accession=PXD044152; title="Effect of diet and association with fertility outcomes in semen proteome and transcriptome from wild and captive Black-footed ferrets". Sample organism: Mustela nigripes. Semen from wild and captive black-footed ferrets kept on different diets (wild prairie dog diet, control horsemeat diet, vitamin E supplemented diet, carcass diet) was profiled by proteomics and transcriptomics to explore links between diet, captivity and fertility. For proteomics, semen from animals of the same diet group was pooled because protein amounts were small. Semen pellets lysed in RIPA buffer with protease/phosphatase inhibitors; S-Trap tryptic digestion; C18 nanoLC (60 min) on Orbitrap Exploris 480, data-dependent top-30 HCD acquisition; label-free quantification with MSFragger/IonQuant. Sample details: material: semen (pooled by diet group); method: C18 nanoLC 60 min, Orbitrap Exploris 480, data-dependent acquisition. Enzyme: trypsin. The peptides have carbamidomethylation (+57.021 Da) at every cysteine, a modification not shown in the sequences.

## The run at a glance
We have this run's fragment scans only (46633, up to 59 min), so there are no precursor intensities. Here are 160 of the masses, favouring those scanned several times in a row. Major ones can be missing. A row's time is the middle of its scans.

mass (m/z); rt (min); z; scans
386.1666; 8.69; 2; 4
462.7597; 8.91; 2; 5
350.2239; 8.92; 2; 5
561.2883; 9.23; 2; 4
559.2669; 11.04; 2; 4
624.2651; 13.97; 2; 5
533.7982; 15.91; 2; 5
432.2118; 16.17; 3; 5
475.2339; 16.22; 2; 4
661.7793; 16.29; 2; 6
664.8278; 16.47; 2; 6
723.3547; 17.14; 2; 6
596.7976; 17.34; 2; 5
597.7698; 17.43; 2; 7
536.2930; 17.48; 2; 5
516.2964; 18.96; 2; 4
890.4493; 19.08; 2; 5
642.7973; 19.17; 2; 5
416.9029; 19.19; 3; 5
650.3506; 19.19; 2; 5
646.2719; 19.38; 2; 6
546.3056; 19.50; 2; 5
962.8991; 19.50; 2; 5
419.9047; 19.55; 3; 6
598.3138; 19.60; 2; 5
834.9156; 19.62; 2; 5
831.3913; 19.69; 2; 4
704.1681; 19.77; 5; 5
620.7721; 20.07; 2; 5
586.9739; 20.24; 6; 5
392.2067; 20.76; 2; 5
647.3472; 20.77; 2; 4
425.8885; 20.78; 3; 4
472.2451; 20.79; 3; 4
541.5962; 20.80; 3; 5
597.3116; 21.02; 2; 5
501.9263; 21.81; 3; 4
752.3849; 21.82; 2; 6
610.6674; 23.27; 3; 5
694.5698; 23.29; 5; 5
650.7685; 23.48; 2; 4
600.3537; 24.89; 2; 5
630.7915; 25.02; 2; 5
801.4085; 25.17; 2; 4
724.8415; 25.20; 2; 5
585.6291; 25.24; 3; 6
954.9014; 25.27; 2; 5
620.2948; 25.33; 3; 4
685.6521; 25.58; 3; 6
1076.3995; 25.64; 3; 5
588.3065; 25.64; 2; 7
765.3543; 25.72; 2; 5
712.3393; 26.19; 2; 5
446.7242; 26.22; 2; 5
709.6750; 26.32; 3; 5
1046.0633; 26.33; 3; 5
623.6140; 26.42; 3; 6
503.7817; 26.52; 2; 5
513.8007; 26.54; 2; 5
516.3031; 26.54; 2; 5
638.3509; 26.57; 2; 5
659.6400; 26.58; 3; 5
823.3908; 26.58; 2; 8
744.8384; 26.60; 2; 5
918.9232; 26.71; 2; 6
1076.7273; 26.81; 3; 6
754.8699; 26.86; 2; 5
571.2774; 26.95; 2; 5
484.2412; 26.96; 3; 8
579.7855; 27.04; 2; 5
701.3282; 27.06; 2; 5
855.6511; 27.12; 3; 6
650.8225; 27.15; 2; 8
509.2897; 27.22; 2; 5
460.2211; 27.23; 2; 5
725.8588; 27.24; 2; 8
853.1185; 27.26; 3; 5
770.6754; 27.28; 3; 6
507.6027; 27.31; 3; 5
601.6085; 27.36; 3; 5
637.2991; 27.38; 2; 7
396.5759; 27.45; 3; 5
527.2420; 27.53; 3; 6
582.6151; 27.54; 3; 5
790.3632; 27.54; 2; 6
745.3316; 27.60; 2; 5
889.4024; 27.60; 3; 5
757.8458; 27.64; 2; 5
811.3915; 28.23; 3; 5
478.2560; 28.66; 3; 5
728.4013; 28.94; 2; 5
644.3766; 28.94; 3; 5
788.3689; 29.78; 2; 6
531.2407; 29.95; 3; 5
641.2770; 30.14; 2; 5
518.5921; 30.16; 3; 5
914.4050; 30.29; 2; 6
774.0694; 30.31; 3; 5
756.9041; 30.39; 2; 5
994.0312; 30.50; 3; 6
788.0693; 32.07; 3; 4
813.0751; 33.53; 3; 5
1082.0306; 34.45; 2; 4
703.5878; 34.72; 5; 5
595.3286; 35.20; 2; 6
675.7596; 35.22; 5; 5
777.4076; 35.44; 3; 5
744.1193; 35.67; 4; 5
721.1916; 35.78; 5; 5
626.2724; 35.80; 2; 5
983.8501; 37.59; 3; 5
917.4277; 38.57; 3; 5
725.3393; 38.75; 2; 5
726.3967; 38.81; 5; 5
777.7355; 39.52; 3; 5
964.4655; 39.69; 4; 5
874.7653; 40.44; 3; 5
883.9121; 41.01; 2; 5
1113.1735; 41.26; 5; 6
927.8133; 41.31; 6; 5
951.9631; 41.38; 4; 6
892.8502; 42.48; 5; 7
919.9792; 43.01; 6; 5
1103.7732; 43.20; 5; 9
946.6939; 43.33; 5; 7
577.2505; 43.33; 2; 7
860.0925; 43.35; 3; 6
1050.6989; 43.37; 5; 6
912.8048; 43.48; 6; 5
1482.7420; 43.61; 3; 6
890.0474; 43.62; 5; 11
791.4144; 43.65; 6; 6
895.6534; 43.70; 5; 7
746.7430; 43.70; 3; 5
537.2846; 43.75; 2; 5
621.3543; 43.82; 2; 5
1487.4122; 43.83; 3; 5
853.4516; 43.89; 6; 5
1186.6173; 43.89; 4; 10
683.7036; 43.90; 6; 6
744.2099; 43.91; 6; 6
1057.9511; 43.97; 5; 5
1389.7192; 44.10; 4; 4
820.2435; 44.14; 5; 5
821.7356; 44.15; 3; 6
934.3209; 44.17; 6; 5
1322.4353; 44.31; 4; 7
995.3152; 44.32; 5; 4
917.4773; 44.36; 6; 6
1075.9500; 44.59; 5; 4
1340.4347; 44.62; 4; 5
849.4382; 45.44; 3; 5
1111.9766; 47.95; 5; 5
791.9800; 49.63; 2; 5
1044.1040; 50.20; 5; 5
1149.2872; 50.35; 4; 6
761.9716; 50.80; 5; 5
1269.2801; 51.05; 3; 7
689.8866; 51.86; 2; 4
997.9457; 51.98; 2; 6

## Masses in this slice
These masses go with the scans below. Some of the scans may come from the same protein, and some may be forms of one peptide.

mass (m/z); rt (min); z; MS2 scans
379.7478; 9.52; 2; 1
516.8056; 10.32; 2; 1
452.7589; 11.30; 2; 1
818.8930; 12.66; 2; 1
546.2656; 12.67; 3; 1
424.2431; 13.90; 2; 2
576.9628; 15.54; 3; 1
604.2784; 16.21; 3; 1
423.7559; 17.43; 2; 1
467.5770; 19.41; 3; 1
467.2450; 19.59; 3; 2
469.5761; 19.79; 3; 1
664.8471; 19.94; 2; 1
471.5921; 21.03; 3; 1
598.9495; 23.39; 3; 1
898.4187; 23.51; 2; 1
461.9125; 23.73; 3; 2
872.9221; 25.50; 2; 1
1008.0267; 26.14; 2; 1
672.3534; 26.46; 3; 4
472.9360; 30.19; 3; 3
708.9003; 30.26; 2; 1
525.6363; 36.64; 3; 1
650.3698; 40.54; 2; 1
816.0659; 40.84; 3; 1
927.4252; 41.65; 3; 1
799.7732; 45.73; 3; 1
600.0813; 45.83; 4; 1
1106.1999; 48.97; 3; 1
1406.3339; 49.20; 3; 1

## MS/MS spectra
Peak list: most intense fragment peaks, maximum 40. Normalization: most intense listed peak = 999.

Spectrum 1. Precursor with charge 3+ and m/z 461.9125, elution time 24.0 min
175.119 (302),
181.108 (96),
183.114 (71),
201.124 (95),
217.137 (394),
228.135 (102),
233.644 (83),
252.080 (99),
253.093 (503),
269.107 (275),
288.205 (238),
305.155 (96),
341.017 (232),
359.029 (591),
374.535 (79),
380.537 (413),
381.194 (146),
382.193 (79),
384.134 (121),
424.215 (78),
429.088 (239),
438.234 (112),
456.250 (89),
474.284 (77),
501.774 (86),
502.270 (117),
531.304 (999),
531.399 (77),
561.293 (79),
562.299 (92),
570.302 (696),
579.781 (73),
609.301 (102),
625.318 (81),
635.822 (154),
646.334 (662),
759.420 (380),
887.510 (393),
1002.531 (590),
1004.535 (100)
What each peak is: y1 (175.119); a2 (217.137); internal-HD (253.093); internal-MH (269.107); y2 (288.205); y9+++ (380.537); b3 (382.193); internal-MHD (384.134); y10+++ (424.215); y3 (474.284); y8++ (501.774); y4 (531.304); y9-H2O++ (561.293); y9++ (570.302); b5 (625.318); y10++ (635.822); y5 (646.334); y6 (759.420); y7 (887.510); y8 (1002.531)
Peptide matches: {"LMHDKLDGWLR": "99%"}
Protein: Mitochondria-eating protein (SPATA18, M3Y2V6, Mustela putorius)

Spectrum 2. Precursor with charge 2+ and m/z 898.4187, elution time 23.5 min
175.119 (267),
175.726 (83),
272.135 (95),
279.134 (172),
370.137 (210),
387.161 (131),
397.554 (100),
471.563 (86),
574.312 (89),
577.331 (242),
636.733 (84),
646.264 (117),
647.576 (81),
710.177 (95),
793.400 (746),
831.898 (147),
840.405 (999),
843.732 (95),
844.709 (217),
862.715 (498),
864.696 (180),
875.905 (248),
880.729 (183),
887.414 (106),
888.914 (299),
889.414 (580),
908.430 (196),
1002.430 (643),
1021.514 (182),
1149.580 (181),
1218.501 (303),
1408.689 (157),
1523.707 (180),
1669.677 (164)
What each peak is: y1 (175.119); b2 (272.135); b3-NH3 (370.137); b3 (387.161); y5 (577.331); b5 (646.264); y7 (793.400); y14-NH3++ (831.898); y14++ (840.405); b7 (887.414); precursor-H2O++ (888.914); precursor-NH3++ (889.414); y8 (908.430); b8 (1002.430); y9 (1021.514); y10 (1149.580); b10 (1218.501); y12 (1408.689); y13 (1523.707)
Peptide matches: {"DRDMQQLDSELTSTR isolated at M+1": "99%"}
Protein: Mitochondria-eating protein (SPATA18, M3Y2V6, Mustela putorius)

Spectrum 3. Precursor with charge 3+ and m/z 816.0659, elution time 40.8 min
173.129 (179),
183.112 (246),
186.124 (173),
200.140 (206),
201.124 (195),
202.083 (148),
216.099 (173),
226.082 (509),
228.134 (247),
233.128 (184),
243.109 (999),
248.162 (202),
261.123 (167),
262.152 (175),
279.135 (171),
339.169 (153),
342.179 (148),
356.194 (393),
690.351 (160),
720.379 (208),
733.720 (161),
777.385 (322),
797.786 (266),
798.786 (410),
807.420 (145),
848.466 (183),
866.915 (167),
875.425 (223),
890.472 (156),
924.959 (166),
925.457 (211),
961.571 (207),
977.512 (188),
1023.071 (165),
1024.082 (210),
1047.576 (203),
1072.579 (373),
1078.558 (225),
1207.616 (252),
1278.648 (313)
What each peak is: internal-LN-CO (200.140); b2-NH3 (226.082); internal-LN (228.134); b2 (243.109); y2 (248.162); b3-NH3 (339.169); internal-NQV (342.179); b3 (356.194); y6 (720.379); b7-H2O (807.420); y7 (848.466); y15-NH3++ (866.915); y15++ (875.425); y16++ (924.959); y16++ iso1 (925.457); y8 (977.512); y9 (1078.558); y10 (1207.616); y11 (1278.648)
Peptide matches: {"NQLNQVQDDLAETEKTLEETK": "99%"}
Protein: Mitochondria-eating protein (SPATA18, M3Y2V6, Mustela putorius)

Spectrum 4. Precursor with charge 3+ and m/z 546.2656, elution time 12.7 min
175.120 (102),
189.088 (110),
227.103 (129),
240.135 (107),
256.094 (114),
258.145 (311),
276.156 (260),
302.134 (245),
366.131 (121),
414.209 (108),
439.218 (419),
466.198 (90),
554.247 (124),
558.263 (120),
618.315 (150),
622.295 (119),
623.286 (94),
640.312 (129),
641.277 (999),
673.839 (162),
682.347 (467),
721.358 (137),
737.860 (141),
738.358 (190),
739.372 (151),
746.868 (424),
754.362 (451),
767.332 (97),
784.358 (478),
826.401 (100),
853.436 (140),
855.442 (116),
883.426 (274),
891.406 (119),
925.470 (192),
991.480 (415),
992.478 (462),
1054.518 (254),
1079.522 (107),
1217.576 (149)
What each peak is: internal-PE (227.103); b3-H2O (256.094); y2-H2O (258.145); y2 (276.156); internal-SDY (366.131); internal-EQR (414.209); y3 (439.218); y4 (554.247); b5 (558.263); y10++ (618.315); y5 (641.277); y11-NH3++ (673.839); y11++ (682.347); y12-H2O++ (737.860); y12-NH3++ (738.358); y12++ (746.868); y6 (754.362); b7-NH3 (767.332); b7 (784.358); y7 (853.436); b8 (883.426); y9 (1079.522)
Peptide matches: {"GSEQRPEVISDYEK": "99%"}
Protein: Mitochondria-eating protein (SPATA18, M3Y2V6, Mustela putorius)

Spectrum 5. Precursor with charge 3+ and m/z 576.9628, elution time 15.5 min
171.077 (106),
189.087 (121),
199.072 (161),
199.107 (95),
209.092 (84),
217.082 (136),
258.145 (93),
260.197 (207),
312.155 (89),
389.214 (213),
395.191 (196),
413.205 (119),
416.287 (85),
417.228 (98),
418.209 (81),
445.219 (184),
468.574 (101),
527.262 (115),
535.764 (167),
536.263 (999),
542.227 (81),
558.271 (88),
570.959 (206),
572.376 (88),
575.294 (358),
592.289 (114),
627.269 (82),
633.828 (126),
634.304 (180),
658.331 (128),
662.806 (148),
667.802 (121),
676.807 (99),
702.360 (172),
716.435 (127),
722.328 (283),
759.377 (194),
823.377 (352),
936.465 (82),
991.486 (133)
What each peak is: a2 (199.107); b2-H2O (209.092); y2 (260.197); y4 (416.287); b7-H2O++ (418.209); b4-H2O (445.219); y13+++ (468.574); precursor-H2O+++ (570.959); y6 (572.376); b5-H2O (592.289); y12++ (633.828); b13-H2O++ (676.807); y13++ (702.360); y8 (716.435); y10 (991.486)
Peptide matches: {"EPVHFKDCGSGVGVIK": "90%"}
Protein: NPC intracellular cholesterol transporter 2 (NPC2, M3YDC0, Mustela putorius)

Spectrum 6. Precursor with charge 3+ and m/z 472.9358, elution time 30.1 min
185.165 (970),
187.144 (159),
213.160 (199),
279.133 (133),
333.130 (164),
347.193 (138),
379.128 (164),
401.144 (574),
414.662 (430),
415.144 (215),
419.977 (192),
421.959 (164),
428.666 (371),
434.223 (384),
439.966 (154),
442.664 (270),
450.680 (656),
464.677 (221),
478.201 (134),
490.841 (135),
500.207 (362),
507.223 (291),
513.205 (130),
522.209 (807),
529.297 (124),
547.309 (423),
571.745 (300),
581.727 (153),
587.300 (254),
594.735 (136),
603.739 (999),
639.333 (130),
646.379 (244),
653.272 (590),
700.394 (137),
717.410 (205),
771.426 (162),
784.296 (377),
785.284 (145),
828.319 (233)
What each peak is: a2 (187.144); y3 (347.193); y4 (434.223); y5-H2O (529.297); y5 (547.309); b5 (587.300); y6 (646.379); b6 (700.394); y7 (717.410); b7 (771.426)
Peptide matches: {"TLKDEIAVLSAEK": "99%"}
Protein: Mitochondria-eating protein (SPATA18, M3Y2V6, Mustela putorius)

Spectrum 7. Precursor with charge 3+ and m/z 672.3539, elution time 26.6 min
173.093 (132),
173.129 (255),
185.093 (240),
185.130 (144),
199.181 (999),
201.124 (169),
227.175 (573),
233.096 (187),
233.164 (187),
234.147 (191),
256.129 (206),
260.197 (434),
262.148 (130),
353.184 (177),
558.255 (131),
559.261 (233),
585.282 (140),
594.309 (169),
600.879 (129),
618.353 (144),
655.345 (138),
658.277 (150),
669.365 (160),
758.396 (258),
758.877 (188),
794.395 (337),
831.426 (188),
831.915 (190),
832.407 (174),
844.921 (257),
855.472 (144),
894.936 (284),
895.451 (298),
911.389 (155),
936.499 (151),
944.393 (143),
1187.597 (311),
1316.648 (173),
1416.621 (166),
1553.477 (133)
What each peak is: a2 (199.181); b2 (227.175); y2 (260.197); y11++ (594.309); y17++ (894.936); y8 (936.499); y11 (1187.597); y12 (1316.648)
Peptide matches: {"ILTTAAQEGGHYDGVEIIK": "90%"}
Protein: Mitochondria-eating protein (SPATA18, M3Y2V6, Mustela putorius)

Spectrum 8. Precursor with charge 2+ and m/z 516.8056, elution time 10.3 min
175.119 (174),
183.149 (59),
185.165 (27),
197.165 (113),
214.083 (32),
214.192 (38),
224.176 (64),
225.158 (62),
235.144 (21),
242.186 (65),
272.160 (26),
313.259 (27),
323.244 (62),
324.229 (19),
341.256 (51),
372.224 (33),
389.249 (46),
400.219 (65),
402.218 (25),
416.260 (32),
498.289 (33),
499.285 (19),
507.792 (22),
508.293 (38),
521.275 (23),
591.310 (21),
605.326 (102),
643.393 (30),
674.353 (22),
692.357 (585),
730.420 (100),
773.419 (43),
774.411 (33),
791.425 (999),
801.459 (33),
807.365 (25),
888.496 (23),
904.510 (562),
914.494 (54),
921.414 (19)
What each peak is: y1 (175.119); a2 (214.192); b2-H2O (224.176); b2-NH3 (225.158); b2 (242.186); a3 (313.259); b3-H2O (323.244); b3-NH3 (324.229); b3 (341.256); y3-NH3 (372.224); y3 (389.249); b5-NH3 (498.289); precursor-NH3++ (508.293); y5 (605.326); y6-H2O (674.353); y6 (692.357); y7-H2O (773.419); y7 (791.425); y8 (904.510)
Peptide matches: {"KLVSSETLR": "99%"}
Protein: Mitochondria-eating protein (SPATA18, M3Y2V6, Mustela putorius)

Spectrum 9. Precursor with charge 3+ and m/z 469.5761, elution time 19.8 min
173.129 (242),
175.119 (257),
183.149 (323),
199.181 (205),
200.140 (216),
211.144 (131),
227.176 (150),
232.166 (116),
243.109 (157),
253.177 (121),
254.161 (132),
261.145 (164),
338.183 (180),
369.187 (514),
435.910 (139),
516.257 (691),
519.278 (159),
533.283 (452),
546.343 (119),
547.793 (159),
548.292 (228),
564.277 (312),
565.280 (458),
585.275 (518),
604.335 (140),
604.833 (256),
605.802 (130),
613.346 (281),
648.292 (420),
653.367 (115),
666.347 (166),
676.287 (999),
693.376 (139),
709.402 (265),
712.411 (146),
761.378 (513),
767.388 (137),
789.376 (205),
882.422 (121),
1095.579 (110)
What each peak is: y4 (519.278); y10++ (605.802); y5 (666.347); y6 (767.388); y7 (882.422)
Peptide matches: {"VPSLQDTFDKEK": "90%"}
Protein: Mitochondria-eating protein (SPATA18, M3Y2V6, Mustela putorius)

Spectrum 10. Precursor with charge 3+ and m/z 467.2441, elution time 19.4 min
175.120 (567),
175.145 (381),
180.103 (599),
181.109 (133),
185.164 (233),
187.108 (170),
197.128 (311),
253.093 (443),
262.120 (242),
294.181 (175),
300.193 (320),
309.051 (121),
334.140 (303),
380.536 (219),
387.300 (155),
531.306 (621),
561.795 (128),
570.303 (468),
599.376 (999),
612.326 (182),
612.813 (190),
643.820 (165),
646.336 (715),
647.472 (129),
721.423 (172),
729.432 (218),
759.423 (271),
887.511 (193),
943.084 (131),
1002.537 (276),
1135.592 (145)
Compared with scan 1, the neutral mass is about 15.99 Da heavier. Recurring here: scan 1's y1, y4, y5, y6, y7, y8, y9++ and y9+++. Moved by the same mass, divided by the ion's charge: that scan's y10++ to 643.820.
What each peak is: y1 (175.120); b2-CH4SO (197.128); y9+++ (380.536); y4 (531.306); y9-NH3++ (561.795); y9++ (570.303); y10++ (643.820); y5 (646.336); y6 (759.423); y7 (887.511); y8 (1002.537)
Peptide matches: {"LM[Oxidation]HDKLDGWLR": "99%"}
Protein: Mitochondria-eating protein (SPATA18, M3Y2V6, Mustela putorius)

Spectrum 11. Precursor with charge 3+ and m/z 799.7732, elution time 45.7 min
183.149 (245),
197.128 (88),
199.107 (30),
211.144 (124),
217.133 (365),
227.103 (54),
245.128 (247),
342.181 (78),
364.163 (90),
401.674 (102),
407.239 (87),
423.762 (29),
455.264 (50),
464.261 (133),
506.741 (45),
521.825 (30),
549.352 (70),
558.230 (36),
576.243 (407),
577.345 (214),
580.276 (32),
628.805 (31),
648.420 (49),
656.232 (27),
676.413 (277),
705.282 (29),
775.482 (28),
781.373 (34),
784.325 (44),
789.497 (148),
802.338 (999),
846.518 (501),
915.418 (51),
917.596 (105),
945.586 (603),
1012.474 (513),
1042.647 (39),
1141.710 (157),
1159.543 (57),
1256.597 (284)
What each peak is: internal-PI-CO (183.149); internal-VP (197.128); internal-PE-CO (199.107); internal-PI (211.144); internal-PF-CO (217.133); internal-PE (227.103); internal-PF (245.128); internal-PFP (342.181); y3 (364.163); y7++ (401.674); b4 (407.239); b9++ (423.762); internal-PFPI (455.264); b5 (464.261); y9++ (506.741); b11++ (521.825); a6 (549.352); y5-H2O (558.230); y5 (576.243); b6 (577.345); y10++ (580.276); y11++ (628.805); a7 (648.420); internal-PEPDGC (656.232); b7 (676.413); y6 (705.282); y7-H2O (784.325); b8 (789.497); y7 (802.338); b9 (846.518); y8 (915.418); a10 (917.596); b10 (945.586); y9 (1012.474); b11 (1042.647); b12 (1141.710); y10 (1159.543); y11 (1256.597)
Peptide matches: {"AVVHGIVLGVPVPFPIPEPDGCK": "99%"}
Protein: NPC intracellular cholesterol transporter 2 (NPC2, M3YDC0, Mustela putorius)

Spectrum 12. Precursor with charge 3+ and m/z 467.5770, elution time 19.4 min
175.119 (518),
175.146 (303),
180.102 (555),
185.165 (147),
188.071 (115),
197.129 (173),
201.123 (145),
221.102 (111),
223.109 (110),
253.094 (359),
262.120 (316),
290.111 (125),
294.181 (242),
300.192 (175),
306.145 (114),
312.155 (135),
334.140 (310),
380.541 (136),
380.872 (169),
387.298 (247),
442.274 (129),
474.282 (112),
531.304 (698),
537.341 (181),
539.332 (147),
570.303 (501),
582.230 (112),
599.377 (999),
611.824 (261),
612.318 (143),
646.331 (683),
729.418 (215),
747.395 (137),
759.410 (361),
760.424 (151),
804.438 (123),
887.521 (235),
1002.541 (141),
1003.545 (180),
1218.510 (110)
What each peak is: y1 (175.119); b2-CH4SO (197.129); b5-H2O++ (312.155); y3 (474.282); y4 (531.304); y9++ (570.303); y5 (646.331); y6 (759.410); y8 (1002.541); y8 iso1 (1003.545)
Peptide matches: {"LM[Oxidation]HDKLDGWLR isolated at M+1": "99%"}
Protein: Mitochondria-eating protein (SPATA18, M3Y2V6, Mustela putorius)

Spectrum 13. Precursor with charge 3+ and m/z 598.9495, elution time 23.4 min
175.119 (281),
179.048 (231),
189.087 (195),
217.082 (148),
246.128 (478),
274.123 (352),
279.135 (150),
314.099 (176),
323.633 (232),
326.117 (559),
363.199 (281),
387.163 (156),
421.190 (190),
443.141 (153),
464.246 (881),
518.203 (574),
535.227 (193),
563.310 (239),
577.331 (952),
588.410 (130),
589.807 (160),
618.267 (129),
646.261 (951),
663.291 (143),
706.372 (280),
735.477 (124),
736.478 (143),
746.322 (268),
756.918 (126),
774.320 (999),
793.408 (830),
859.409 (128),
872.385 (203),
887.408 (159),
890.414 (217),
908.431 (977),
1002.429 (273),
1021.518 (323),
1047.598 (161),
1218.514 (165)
What each peak is: y1 (175.119); internal-TS (189.087); internal-SE (217.082); b5++ (323.633); y3 (363.199); b3 (387.163); y4 (464.246); b4 (518.203); y5 (577.331); a5 (618.267); b5 (646.261); y6 (706.372); a6 (746.322); b6 (774.320); y7 (793.408); a7 (859.409); b7 (887.408); y8-H2O (890.414); y8 (908.431); b8 (1002.429); y9 (1021.518); b10 (1218.514)
Peptide matches: {"DRDMQQLDSELTSTR": "99%"}
Protein: Mitochondria-eating protein (SPATA18, M3Y2V6, Mustela putorius)

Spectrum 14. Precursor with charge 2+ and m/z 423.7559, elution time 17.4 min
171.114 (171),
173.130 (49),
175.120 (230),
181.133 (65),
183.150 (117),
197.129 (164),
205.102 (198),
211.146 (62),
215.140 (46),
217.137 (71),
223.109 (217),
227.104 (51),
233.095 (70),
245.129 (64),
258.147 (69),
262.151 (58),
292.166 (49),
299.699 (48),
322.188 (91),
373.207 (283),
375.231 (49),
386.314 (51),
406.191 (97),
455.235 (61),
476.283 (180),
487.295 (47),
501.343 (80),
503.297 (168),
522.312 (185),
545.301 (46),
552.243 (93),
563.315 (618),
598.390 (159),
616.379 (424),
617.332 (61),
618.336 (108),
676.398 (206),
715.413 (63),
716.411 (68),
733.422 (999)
What each peak is: b2 (171.114); y1 (175.120); internal-TI-H2O (197.129); internal-TI (215.140); internal-GLS (258.147); y2 (262.151); y3 (375.231); y4 (476.283); y5-H2O (545.301); y5 (563.315); y6 (676.398); y7-H2O (715.413); y7 (733.422)
Peptide matches: {"IGLSTISR": "99%"}
Protein: Mitochondria-eating protein (SPATA18, M3Y2V6, Mustela putorius)

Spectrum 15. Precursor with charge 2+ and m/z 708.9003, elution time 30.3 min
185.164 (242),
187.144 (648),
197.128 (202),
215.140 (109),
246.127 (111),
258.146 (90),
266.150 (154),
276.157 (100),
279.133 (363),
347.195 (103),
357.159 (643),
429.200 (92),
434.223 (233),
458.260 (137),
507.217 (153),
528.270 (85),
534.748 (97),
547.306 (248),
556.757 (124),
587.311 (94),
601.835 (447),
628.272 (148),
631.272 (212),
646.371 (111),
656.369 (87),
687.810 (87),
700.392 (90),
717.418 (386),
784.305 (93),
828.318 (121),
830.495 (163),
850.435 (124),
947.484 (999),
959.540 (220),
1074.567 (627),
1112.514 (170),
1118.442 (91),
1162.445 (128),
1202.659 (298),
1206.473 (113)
The same neutral mass as scan 6, in a different charge state and at about the same time. Shared peaks include scan 6's b5, b6, y3, y4, y5, y6 and y7.
What each peak is: a2 (187.144); b2-H2O (197.128); b2 (215.140); y2-H2O (258.146); y2 (276.157); y3 (347.195); internal-DEIA (429.200); y4 (434.223); b4 (458.260); y5 (547.306); b5 (587.311); y11++ (601.835); y6 (646.371); b6 (700.392); y7 (717.418); y8 (830.495); y9 (959.540); y10 (1074.567); y11 (1202.659)
Peptide matches: {"TLKDEIAVLSAEK": "99%"}
Protein: Mitochondria-eating protein (SPATA18, M3Y2V6, Mustela putorius)

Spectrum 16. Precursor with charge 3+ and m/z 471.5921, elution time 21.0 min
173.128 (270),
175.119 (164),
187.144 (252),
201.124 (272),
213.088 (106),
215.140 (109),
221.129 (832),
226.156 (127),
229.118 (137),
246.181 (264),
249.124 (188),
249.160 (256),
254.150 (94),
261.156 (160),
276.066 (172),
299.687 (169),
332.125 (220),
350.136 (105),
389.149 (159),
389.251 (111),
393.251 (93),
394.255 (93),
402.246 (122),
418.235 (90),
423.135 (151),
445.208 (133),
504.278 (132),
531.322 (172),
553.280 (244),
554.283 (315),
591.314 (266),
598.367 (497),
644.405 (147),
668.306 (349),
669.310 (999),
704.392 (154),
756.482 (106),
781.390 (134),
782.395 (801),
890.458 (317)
What each peak is: no assignments
Peptide matches: unassigned

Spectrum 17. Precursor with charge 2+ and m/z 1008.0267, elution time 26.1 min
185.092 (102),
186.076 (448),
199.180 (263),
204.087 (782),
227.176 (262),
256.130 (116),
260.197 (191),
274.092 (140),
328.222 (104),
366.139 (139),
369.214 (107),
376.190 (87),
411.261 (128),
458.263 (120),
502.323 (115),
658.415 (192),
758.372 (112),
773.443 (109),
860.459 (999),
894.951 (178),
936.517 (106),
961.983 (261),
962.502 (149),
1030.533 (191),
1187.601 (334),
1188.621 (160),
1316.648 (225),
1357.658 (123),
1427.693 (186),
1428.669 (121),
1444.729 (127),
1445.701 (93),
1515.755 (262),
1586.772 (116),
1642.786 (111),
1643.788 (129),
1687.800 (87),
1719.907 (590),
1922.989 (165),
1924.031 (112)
The same neutral mass as scan 7, in a different charge state and at about the same time. Recurring here: scan 7's b2, y2, y8, y11, y12 and y17++.
What each peak is: a2 (199.180); b2 (227.176); y2 (260.197); b3 (328.222); b4-H2O (411.261); y4 (502.323); y6 (658.415); y14++ (758.372); y7 (773.443); y17++ (894.951); y8 (936.517); y11 (1187.601); y12 (1316.648); b13 (1357.658); y13-NH3 (1427.693); y13 (1444.729); y14 (1515.755); y15 (1586.772); b16 (1642.786); b16 iso1 (1643.788); y16 (1687.800)
Peptide matches: {"ILTTAAQEGGHYDGVEIIK": "99%"}
Protein: Mitochondria-eating protein (SPATA18, M3Y2V6, Mustela putorius)

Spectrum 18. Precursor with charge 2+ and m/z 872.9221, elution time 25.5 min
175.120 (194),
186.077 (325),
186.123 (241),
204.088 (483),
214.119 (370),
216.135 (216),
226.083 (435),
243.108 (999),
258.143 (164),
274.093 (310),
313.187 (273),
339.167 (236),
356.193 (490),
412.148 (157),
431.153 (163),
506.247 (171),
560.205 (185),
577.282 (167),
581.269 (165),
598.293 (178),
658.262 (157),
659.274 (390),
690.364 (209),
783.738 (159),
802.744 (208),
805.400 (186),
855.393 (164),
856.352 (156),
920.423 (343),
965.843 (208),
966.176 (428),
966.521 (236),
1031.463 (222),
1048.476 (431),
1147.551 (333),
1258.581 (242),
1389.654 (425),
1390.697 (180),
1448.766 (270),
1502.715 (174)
What each peak is: b2-NH3 (226.083); b2 (243.108); y2-H2O (258.143); b3-NH3 (339.167); b3 (356.193); y4 (506.247); y5 (577.282); b5-NH3 (581.269); b5 (598.293); y6 (690.364); y7 (805.400); y8 (920.423); y9-NH3 (1031.463); y9 (1048.476); y10 (1147.551); y11-NH3 (1258.581); y12 (1389.654); y13 (1502.715)
Peptide matches: {"NQLNQVQDDLAETEK": "99%"}
Protein: Mitochondria-eating protein (SPATA18, M3Y2V6, Mustela putorius)

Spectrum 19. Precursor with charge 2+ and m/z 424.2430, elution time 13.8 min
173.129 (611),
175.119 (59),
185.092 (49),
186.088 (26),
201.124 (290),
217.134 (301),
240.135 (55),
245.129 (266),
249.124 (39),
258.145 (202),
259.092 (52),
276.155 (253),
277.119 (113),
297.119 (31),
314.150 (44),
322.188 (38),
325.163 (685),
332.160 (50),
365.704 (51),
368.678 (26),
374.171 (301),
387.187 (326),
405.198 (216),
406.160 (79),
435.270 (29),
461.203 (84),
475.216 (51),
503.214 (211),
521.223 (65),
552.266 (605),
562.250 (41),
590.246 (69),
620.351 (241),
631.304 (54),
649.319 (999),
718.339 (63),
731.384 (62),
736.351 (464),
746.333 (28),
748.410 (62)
What each peak is: y1 (175.119); y2 (322.188); y3 (435.270); y5 (620.351); y6-NH3 (731.384); y6 (748.410)
Peptide matches: {"VQGQLFR": "90%"}
Protein: Mitochondria-eating protein (SPATA18, M3Y2V6, Mustela putorius)

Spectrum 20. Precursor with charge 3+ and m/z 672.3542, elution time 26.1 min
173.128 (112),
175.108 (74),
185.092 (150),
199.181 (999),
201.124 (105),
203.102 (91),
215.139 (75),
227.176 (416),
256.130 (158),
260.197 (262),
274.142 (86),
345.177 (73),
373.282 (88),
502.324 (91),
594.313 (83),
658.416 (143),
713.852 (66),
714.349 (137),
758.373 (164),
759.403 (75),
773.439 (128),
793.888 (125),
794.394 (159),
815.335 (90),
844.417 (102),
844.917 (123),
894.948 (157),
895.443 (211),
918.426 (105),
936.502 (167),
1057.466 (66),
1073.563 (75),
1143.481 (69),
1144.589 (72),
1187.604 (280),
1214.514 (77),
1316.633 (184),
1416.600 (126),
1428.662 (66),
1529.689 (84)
The same precursor as scan 7. Recurring here: scan 7's b2, y2, y8, y11, y11++, y12 and y17++.
What each peak is: internal-TT-CO (175.108); internal-TT-H2O (185.092); a2 (199.181); internal-TT (203.102); internal-LT (215.139); b2 (227.176); internal-TTA-H2O (256.130); y2 (260.197); internal-TTA (274.142); internal-TTAA (345.177); y3 (373.282); y4 (502.324); y11++ (594.313); y6 (658.416); y13-H2O++ (713.852); y13-NH3++ (714.349); y14++ (758.373); y7 (773.439); y15++ (793.888); y15++ iso1 (794.394); y16++ (844.417); y16++ iso1 (844.917); y17++ (894.948); y17++ iso1 (895.443); y8 (936.502); y9 (1073.563); y11 (1187.604); y12 (1316.633)
Peptide matches: {"ILTTAAQEGGHYDGVEIIK": "99%"}
Protein: Mitochondria-eating protein (SPATA18, M3Y2V6, Mustela putorius)

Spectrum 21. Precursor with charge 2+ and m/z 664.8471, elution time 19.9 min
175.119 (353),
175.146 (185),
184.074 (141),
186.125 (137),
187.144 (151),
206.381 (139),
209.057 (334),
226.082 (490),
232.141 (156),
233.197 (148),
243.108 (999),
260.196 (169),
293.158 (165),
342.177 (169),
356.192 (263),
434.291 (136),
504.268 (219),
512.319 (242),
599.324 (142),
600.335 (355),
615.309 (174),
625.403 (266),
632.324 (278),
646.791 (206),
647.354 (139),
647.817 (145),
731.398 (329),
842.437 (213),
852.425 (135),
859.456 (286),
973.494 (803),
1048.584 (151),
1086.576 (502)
What each peak is: b2-NH3 (226.082); b2 (243.108); y2 (260.196); internal-NQV (342.177); b3 (356.192); y4 (504.268); y5 (632.324); y6 (731.398); y7 (859.456); y8 (973.494); y9 (1086.576)
Peptide matches: {"NQLNQVQDELK": "99%"}
Protein: a variant or close relative of Mitochondria-eating protein (SPATA18, M3Y2V6, Mustela putorius)

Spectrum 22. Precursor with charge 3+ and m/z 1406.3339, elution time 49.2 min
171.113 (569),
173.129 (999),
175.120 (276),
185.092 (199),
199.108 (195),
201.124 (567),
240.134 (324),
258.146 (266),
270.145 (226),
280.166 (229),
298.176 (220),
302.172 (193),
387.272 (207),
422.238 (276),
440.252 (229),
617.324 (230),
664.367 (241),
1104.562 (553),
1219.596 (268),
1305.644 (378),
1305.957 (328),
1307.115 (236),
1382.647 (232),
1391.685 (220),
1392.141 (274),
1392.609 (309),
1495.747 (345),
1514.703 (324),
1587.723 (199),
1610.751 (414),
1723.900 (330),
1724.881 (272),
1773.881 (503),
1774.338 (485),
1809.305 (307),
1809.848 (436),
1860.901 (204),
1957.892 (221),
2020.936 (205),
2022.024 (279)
What each peak is: internal-AV (171.113); a2 (173.129); y1 (175.120); internal-PS (185.092); internal-TP (199.108); b2 (201.124); internal-AVS-H2O (240.134); internal-AVS (258.146); internal-PSL-H2O (280.166); internal-PSL (298.176); b3 (302.172); y3 (387.272); y10 (1104.562); y11 (1219.596); y12 (1382.647); y24++ (1391.685); y13 (1495.747); b16-NH3 (1587.723); y14 (1610.751); y32++ (1809.305); y16 (1860.901); y35++ (1957.892); y17 (2020.936)
Peptide matches: {"SLTPSLAGSN[Deamidated]NFEDAVSDYIICHLDLYDSQSSVNDVIR isolated at M+1": "30%", "SLTPSLAGSNN[Deamidated]FEDAVSDYIICHLDLYDSQSSVNDVIR isolated at M+1": "30%", "SLTPSLAGSNNFEDAVSDYIICHLDLYDSQSSVNDVIR isolated at M+2": "30%"}
Protein: a variant or close relative of Mitochondria-eating protein (SPATA18, M3Y2V6, Mustela putorius)

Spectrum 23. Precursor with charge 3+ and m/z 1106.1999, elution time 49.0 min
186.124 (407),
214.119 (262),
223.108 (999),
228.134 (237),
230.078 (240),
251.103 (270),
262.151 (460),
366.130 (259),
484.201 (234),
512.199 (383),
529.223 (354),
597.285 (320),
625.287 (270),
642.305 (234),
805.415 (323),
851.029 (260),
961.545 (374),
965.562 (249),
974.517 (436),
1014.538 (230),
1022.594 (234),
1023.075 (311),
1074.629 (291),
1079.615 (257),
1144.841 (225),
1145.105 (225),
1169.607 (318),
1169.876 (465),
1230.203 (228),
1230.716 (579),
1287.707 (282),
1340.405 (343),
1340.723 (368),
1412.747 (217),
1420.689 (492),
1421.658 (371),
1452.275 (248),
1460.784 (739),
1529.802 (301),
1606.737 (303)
What each peak is: a2 (223.108); b2 (251.103); b3 (366.130); y12 (1420.689); y13 (1606.737)
Peptide matches: {"SYDSDFTAPLVLYHVWPALMENDCVIMK isolated at M+2": "30%", "SYDSDFTAPLVLYHVWPALMEN[Deamidated]DCVIMK isolated at M+1": "10%", "another sequence or form": "60%"}
Protein: Mitochondria-eating protein (SPATA18, M3Y2V6, Mustela putorius), if the peptide is right

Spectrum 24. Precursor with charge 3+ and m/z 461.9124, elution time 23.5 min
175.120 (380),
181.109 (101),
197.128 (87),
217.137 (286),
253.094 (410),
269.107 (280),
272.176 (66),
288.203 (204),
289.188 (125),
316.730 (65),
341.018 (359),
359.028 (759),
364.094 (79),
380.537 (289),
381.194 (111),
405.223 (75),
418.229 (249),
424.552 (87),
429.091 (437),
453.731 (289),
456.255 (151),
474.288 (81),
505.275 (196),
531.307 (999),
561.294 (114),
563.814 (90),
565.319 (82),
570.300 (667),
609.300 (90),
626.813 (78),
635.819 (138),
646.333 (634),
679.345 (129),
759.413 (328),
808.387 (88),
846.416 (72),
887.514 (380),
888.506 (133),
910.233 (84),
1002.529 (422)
Same precursor as scan 1. The peaks in common include scan 1's y4, y5, y6, y7, y8, y9++, y9+++ and y10++.
What each peak is: y1 (175.120); a2 (217.137); internal-HD (253.094); internal-MH (269.107); y2 (288.203); y9+++ (380.537); y3 (474.288); y4 (531.307); y9-H2O++ (561.294); y9++ (570.300); y10-H2O++ (626.813); y10++ (635.819); y5 (646.333); y6 (759.413); y7 (887.514); y8 (1002.529)
Peptide matches: {"LMHDKLDGWLR": "99%"}
Protein: Mitochondria-eating protein (SPATA18, M3Y2V6, Mustela putorius)

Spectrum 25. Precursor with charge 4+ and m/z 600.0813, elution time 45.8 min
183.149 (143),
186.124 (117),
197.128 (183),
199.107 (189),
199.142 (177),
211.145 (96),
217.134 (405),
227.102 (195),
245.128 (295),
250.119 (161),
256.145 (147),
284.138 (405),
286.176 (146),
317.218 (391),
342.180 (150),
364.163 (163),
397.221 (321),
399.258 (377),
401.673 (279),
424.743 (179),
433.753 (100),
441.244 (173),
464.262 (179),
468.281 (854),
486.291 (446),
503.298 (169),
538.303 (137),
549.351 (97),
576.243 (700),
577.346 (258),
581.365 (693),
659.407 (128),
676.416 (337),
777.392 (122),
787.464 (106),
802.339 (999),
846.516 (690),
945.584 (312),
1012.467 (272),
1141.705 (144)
Same neutral mass as scan 11, at another charge and at about the same time. Recurring here: that scan's b9, b10, b12, y3, y5, y7, y7++ and y9.
What each peak is: internal-PFP (342.180); y3 (364.163); y7++ (401.673); b5 (464.262); internal-PVPFP (538.303); a6 (549.351); y5 (576.243); b6 (577.346); b7 (676.416); y7 (802.339); b9 (846.516); b10 (945.584); y9 (1012.467); b12 (1141.705)
Peptide matches: {"AVVHGIVLGVPVPFPIPEPDGCK": "90%"}
Protein: NPC intracellular cholesterol transporter 2 (NPC2, M3YDC0, Mustela putorius)

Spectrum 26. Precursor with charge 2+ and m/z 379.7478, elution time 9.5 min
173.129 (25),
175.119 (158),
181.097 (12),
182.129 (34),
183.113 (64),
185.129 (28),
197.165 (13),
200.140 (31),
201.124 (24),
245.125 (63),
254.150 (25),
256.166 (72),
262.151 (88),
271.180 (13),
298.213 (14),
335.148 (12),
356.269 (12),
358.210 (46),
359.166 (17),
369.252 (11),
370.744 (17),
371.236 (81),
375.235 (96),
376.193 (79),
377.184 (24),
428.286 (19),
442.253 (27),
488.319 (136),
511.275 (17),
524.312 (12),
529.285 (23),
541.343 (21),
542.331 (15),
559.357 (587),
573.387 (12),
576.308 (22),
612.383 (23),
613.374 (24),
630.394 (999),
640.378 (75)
What each peak is: internal-LS-CO (173.129); y1 (175.119); b2-H2O (182.129); b2-NH3 (183.113); internal-AL (185.129); b2 (200.140); internal-LS (201.124); y2-NH3 (245.125); b3-NH3 (254.150); internal-AAL (256.166); y2 (262.151); b3 (271.180); internal-ALL (298.213); y3-NH3 (358.210); internal-AALL (369.252); precursor-H2O++ (370.744); precursor-NH3++ (371.236); y3 (375.235); y4 (488.319); y5-H2O (541.343); y5-NH3 (542.331); y5 (559.357); y6-H2O (612.383); y6-NH3 (613.374); y6 (630.394)
Peptide matches: {"KAALLSR": "99%"}
Protein: Mitochondria-eating protein (SPATA18, M3Y2V6, Mustela putorius)

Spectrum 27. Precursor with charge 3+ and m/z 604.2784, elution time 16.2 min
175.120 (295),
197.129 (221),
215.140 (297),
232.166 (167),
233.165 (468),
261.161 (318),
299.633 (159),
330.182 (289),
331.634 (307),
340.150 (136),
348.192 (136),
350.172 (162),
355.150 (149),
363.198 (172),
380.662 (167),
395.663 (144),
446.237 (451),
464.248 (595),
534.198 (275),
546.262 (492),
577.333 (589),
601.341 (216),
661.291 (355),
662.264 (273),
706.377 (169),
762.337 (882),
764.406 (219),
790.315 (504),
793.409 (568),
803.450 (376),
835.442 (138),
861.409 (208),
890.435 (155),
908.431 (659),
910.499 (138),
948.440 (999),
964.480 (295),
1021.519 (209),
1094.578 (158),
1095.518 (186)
Compared with scan 13, this peptide measures about 15.99 Da heavier. Recurring here: scan 13's y1, y3, y4, y5, y6, y7, y8 and y9. Shifted by that mass, divided by the ion's charge: scan 13's b4 to 534.198, b5++ to 331.634, b6 to 790.315.
What each peak is: y1 (175.120); internal-LT-H2O (197.129); internal-LT (215.140); b5++ (331.634); y3 (363.198); b6++ (395.663); y4-H2O (446.237); y4 (464.248); b4 (534.198); y5 (577.333); b5 (662.264); y6 (706.377); b6 (790.315); y7 (793.409); y8-H2O (890.435); y8 (908.431); y9 (1021.519)
Peptide matches: {"DRDM[Oxidation]QQLDSELTSTR": "99%"}
Protein: Mitochondria-eating protein (SPATA18, M3Y2V6, Mustela putorius)

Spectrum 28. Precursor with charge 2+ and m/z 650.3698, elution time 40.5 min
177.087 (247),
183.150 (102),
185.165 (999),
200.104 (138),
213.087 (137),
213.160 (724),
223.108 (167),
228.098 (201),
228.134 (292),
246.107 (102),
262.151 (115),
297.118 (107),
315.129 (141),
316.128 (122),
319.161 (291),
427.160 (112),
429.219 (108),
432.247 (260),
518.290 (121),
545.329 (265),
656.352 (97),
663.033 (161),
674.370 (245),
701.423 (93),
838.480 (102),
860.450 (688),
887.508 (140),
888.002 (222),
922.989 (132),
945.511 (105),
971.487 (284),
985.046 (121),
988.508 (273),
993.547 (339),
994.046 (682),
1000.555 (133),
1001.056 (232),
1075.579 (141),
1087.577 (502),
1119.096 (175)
What each peak is: a2 (185.165); b2 (213.160); internal-VQ (228.134); internal-WE (316.128); y3 (319.161); y4 (432.247); y5 (545.329); y6 (674.370); y7 (860.450); y8-NH3 (971.487); y8 (988.508); y9 (1087.577)
Peptide matches: {"LVVQWELLGDK": "99%"}
Protein: NPC intracellular cholesterol transporter 2 (NPC2, M3YDC0, Mustela putorius)

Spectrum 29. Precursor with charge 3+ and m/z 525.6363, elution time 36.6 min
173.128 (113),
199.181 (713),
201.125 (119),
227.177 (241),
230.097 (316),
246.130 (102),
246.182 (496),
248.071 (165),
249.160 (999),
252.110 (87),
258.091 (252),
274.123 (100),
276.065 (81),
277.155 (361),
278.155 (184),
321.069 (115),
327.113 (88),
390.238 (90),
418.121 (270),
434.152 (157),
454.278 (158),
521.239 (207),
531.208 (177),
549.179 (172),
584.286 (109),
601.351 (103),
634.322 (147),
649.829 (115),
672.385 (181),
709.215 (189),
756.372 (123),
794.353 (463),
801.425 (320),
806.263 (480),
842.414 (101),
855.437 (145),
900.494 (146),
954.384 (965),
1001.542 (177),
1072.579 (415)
What each peak is: a2 (199.181); y2-NH3 (201.125); b2 (227.177); b3 (390.238); y4 (454.278); y5 (601.351); y6 (672.385); y7 (801.425); y8 (900.494); y9 (1001.542); y10 (1072.579)
Peptide matches: {"IIYIATVEAFHVAK": "99%"}
Protein: Mitochondria-eating protein (SPATA18, M3Y2V6, Mustela putorius)

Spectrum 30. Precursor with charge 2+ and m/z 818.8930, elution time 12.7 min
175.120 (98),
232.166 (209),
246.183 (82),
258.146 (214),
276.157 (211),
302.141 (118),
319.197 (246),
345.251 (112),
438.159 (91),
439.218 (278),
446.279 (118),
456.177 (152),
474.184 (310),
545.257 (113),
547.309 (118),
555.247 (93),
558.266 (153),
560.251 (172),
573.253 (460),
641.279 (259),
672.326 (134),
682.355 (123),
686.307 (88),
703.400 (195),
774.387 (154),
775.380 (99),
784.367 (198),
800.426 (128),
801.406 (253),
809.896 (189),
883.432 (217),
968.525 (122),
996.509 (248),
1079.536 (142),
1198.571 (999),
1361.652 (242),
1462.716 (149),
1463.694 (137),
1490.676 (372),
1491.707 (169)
The same neutral mass as scan 4, in a different charge state and at about the same time. Recurring here: that scan's b5, b7, b8, y2, y3, y5, y9 and y11++.
What each peak is: y2-H2O (258.146); y2 (276.157); y3 (439.218); b5 (558.266); y5 (641.279); b12-H2O++ (672.326); y11++ (682.355); b7 (784.367); precursor-H2O++ (809.896); b8 (883.432); a9 (968.525); b9 (996.509); y9 (1079.536); b11 (1198.571); b12 (1361.652); b13 (1490.676)
Peptide matches: {"GSEQRPEVISDYEK": "99%"}
Protein: Mitochondria-eating protein (SPATA18, M3Y2V6, Mustela putorius)

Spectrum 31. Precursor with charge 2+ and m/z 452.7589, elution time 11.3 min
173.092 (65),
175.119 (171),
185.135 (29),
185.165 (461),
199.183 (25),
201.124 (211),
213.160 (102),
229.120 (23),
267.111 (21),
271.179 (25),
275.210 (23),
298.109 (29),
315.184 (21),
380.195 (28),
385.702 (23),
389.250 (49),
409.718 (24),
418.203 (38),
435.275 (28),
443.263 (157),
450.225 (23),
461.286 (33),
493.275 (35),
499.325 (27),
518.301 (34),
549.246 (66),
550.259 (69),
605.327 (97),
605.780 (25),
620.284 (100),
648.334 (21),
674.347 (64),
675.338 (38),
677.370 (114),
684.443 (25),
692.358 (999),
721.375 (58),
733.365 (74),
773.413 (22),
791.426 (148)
Compared with scan 8, the neutral mass is about 128.09 Da lighter. Recurring here: that scan's y1, y3, y5, y6 and y7. Moved by the same mass: scan 8's b3 to 213.160 (b2 here).
What each peak is: y1 (175.119); a2 (185.165); b2 (213.160); y2-NH3 (271.179); y3 (389.250); y5 (605.327); y6-H2O (674.347); y6-NH3 (675.338); y6 (692.358); y7-H2O (773.413); y7 (791.426)
Peptide matches: {"LVSSETLR": "99%"}
Protein: Mitochondria-eating protein (SPATA18, M3Y2V6, Mustela putorius)

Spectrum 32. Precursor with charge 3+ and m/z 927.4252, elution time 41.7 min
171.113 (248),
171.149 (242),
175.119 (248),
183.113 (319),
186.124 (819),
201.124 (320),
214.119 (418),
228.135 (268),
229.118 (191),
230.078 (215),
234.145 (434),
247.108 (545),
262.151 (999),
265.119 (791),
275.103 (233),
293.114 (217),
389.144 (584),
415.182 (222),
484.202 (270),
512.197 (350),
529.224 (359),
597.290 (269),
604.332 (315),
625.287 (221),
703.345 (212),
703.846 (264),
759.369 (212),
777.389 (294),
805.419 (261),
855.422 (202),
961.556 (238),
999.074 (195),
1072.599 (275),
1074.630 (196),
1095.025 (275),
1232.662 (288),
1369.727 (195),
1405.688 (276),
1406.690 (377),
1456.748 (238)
What each peak is: y2 (234.145); a2 (265.119); b2-H2O (275.103); b2 (293.114); b3-H2O (389.144); y5 (604.332); y18++ (1095.025); y10 (1232.662); y11 (1369.727); y12 (1456.748)
Peptide matches: {"EYNANTCDQN[Deamidated]LSHCLELIEQISK": "40%", "EYNANTCDQNLSHCLELIEQISK isolated at M+1": "30%", "EYNANTCDQ[Deamidated]NLSHCLELIEQISK": "10%", "EYNAN[Deamidated]TCDQNLSHCLELIEQISK": "5%"}
Protein: Mitochondria-eating protein (SPATA18, M3Y2V6, Mustela putorius)

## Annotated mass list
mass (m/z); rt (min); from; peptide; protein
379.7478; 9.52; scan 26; KAALLSR; SPATA18
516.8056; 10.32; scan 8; KLVSSETLR; SPATA18
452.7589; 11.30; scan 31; LVSSETLR; SPATA18
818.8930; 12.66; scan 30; GSEQRPEVISDYEK; SPATA18
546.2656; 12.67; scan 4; GSEQRPEVISDYEK; SPATA18
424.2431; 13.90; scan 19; VQGQLFR; SPATA18
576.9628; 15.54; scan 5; EPVHFKDCGSGVGVIK; NPC2
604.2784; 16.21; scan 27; DRDM[Oxidation]QQLDSELTSTR; SPATA18
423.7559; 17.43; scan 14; IGLSTISR; SPATA18
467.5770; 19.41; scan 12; LM[Oxidation]HDKLDGWLR isolated at M+1; SPATA18
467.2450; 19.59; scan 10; LM[Oxidation]HDKLDGWLR; SPATA18
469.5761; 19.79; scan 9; VPSLQDTFDKEK; SPATA18
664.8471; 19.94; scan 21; NQLNQVQDELK; a variant or close relative of SPATA18
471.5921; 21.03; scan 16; unlabelled; -
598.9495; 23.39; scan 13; DRDMQQLDSELTSTR; SPATA18
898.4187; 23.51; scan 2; DRDMQQLDSELTSTR isolated at M+1; SPATA18
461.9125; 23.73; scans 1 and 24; LMHDKLDGWLR; SPATA18
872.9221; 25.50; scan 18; NQLNQVQDDLAETEK; SPATA18
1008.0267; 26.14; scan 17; ILTTAAQEGGHYDGVEIIK; SPATA18
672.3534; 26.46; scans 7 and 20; ILTTAAQEGGHYDGVEIIK; SPATA18
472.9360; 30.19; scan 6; TLKDEIAVLSAEK; SPATA18
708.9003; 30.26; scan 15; TLKDEIAVLSAEK; SPATA18
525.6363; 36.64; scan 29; IIYIATVEAFHVAK; SPATA18
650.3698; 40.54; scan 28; LVVQWELLGDK; NPC2
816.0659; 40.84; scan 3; NQLNQVQDDLAETEKTLEETK; SPATA18
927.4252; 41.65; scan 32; EYNANTCDQN[Deamidated]LSHCLELIEQISK (uncertain); SPATA18
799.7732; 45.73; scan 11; AVVHGIVLGVPVPFPIPEPDGCK; NPC2
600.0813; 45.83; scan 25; AVVHGIVLGVPVPFPIPEPDGCK; NPC2
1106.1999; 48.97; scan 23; SYDSDFTAPLVLYHVWPALMENDCVIMK isolated at M+2 (only a guess); SPATA18, if the peptide is right
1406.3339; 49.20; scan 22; SLTPSLAGSN[Deamidated]NFEDAVSDYIICHLDLYDSQSSVNDVIR isolated at M+1 (uncertain); a variant or close relative of SPATA18

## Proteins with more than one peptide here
- Scans 1, 2, 3, 4, 6, 7, 8, 9, 10, 12, 13, 14, 15, 17, 18, 19, 20, 21, 22, 24, 26, 27, 29, 30, 31 and 32: 17 peptides of Mitochondria-eating protein (SPATA18, M3Y2V6, Mustela putorius) or of its close relatives. Scan 23 may belong here too.
- Scans 5, 11, 25 and 28: 3 peptides of NPC intracellular cholesterol transporter 2 (NPC2, M3YDC0, Mustela putorius). These scans cover residues 20-35, 72-94 and 124-134 of its 149 residues.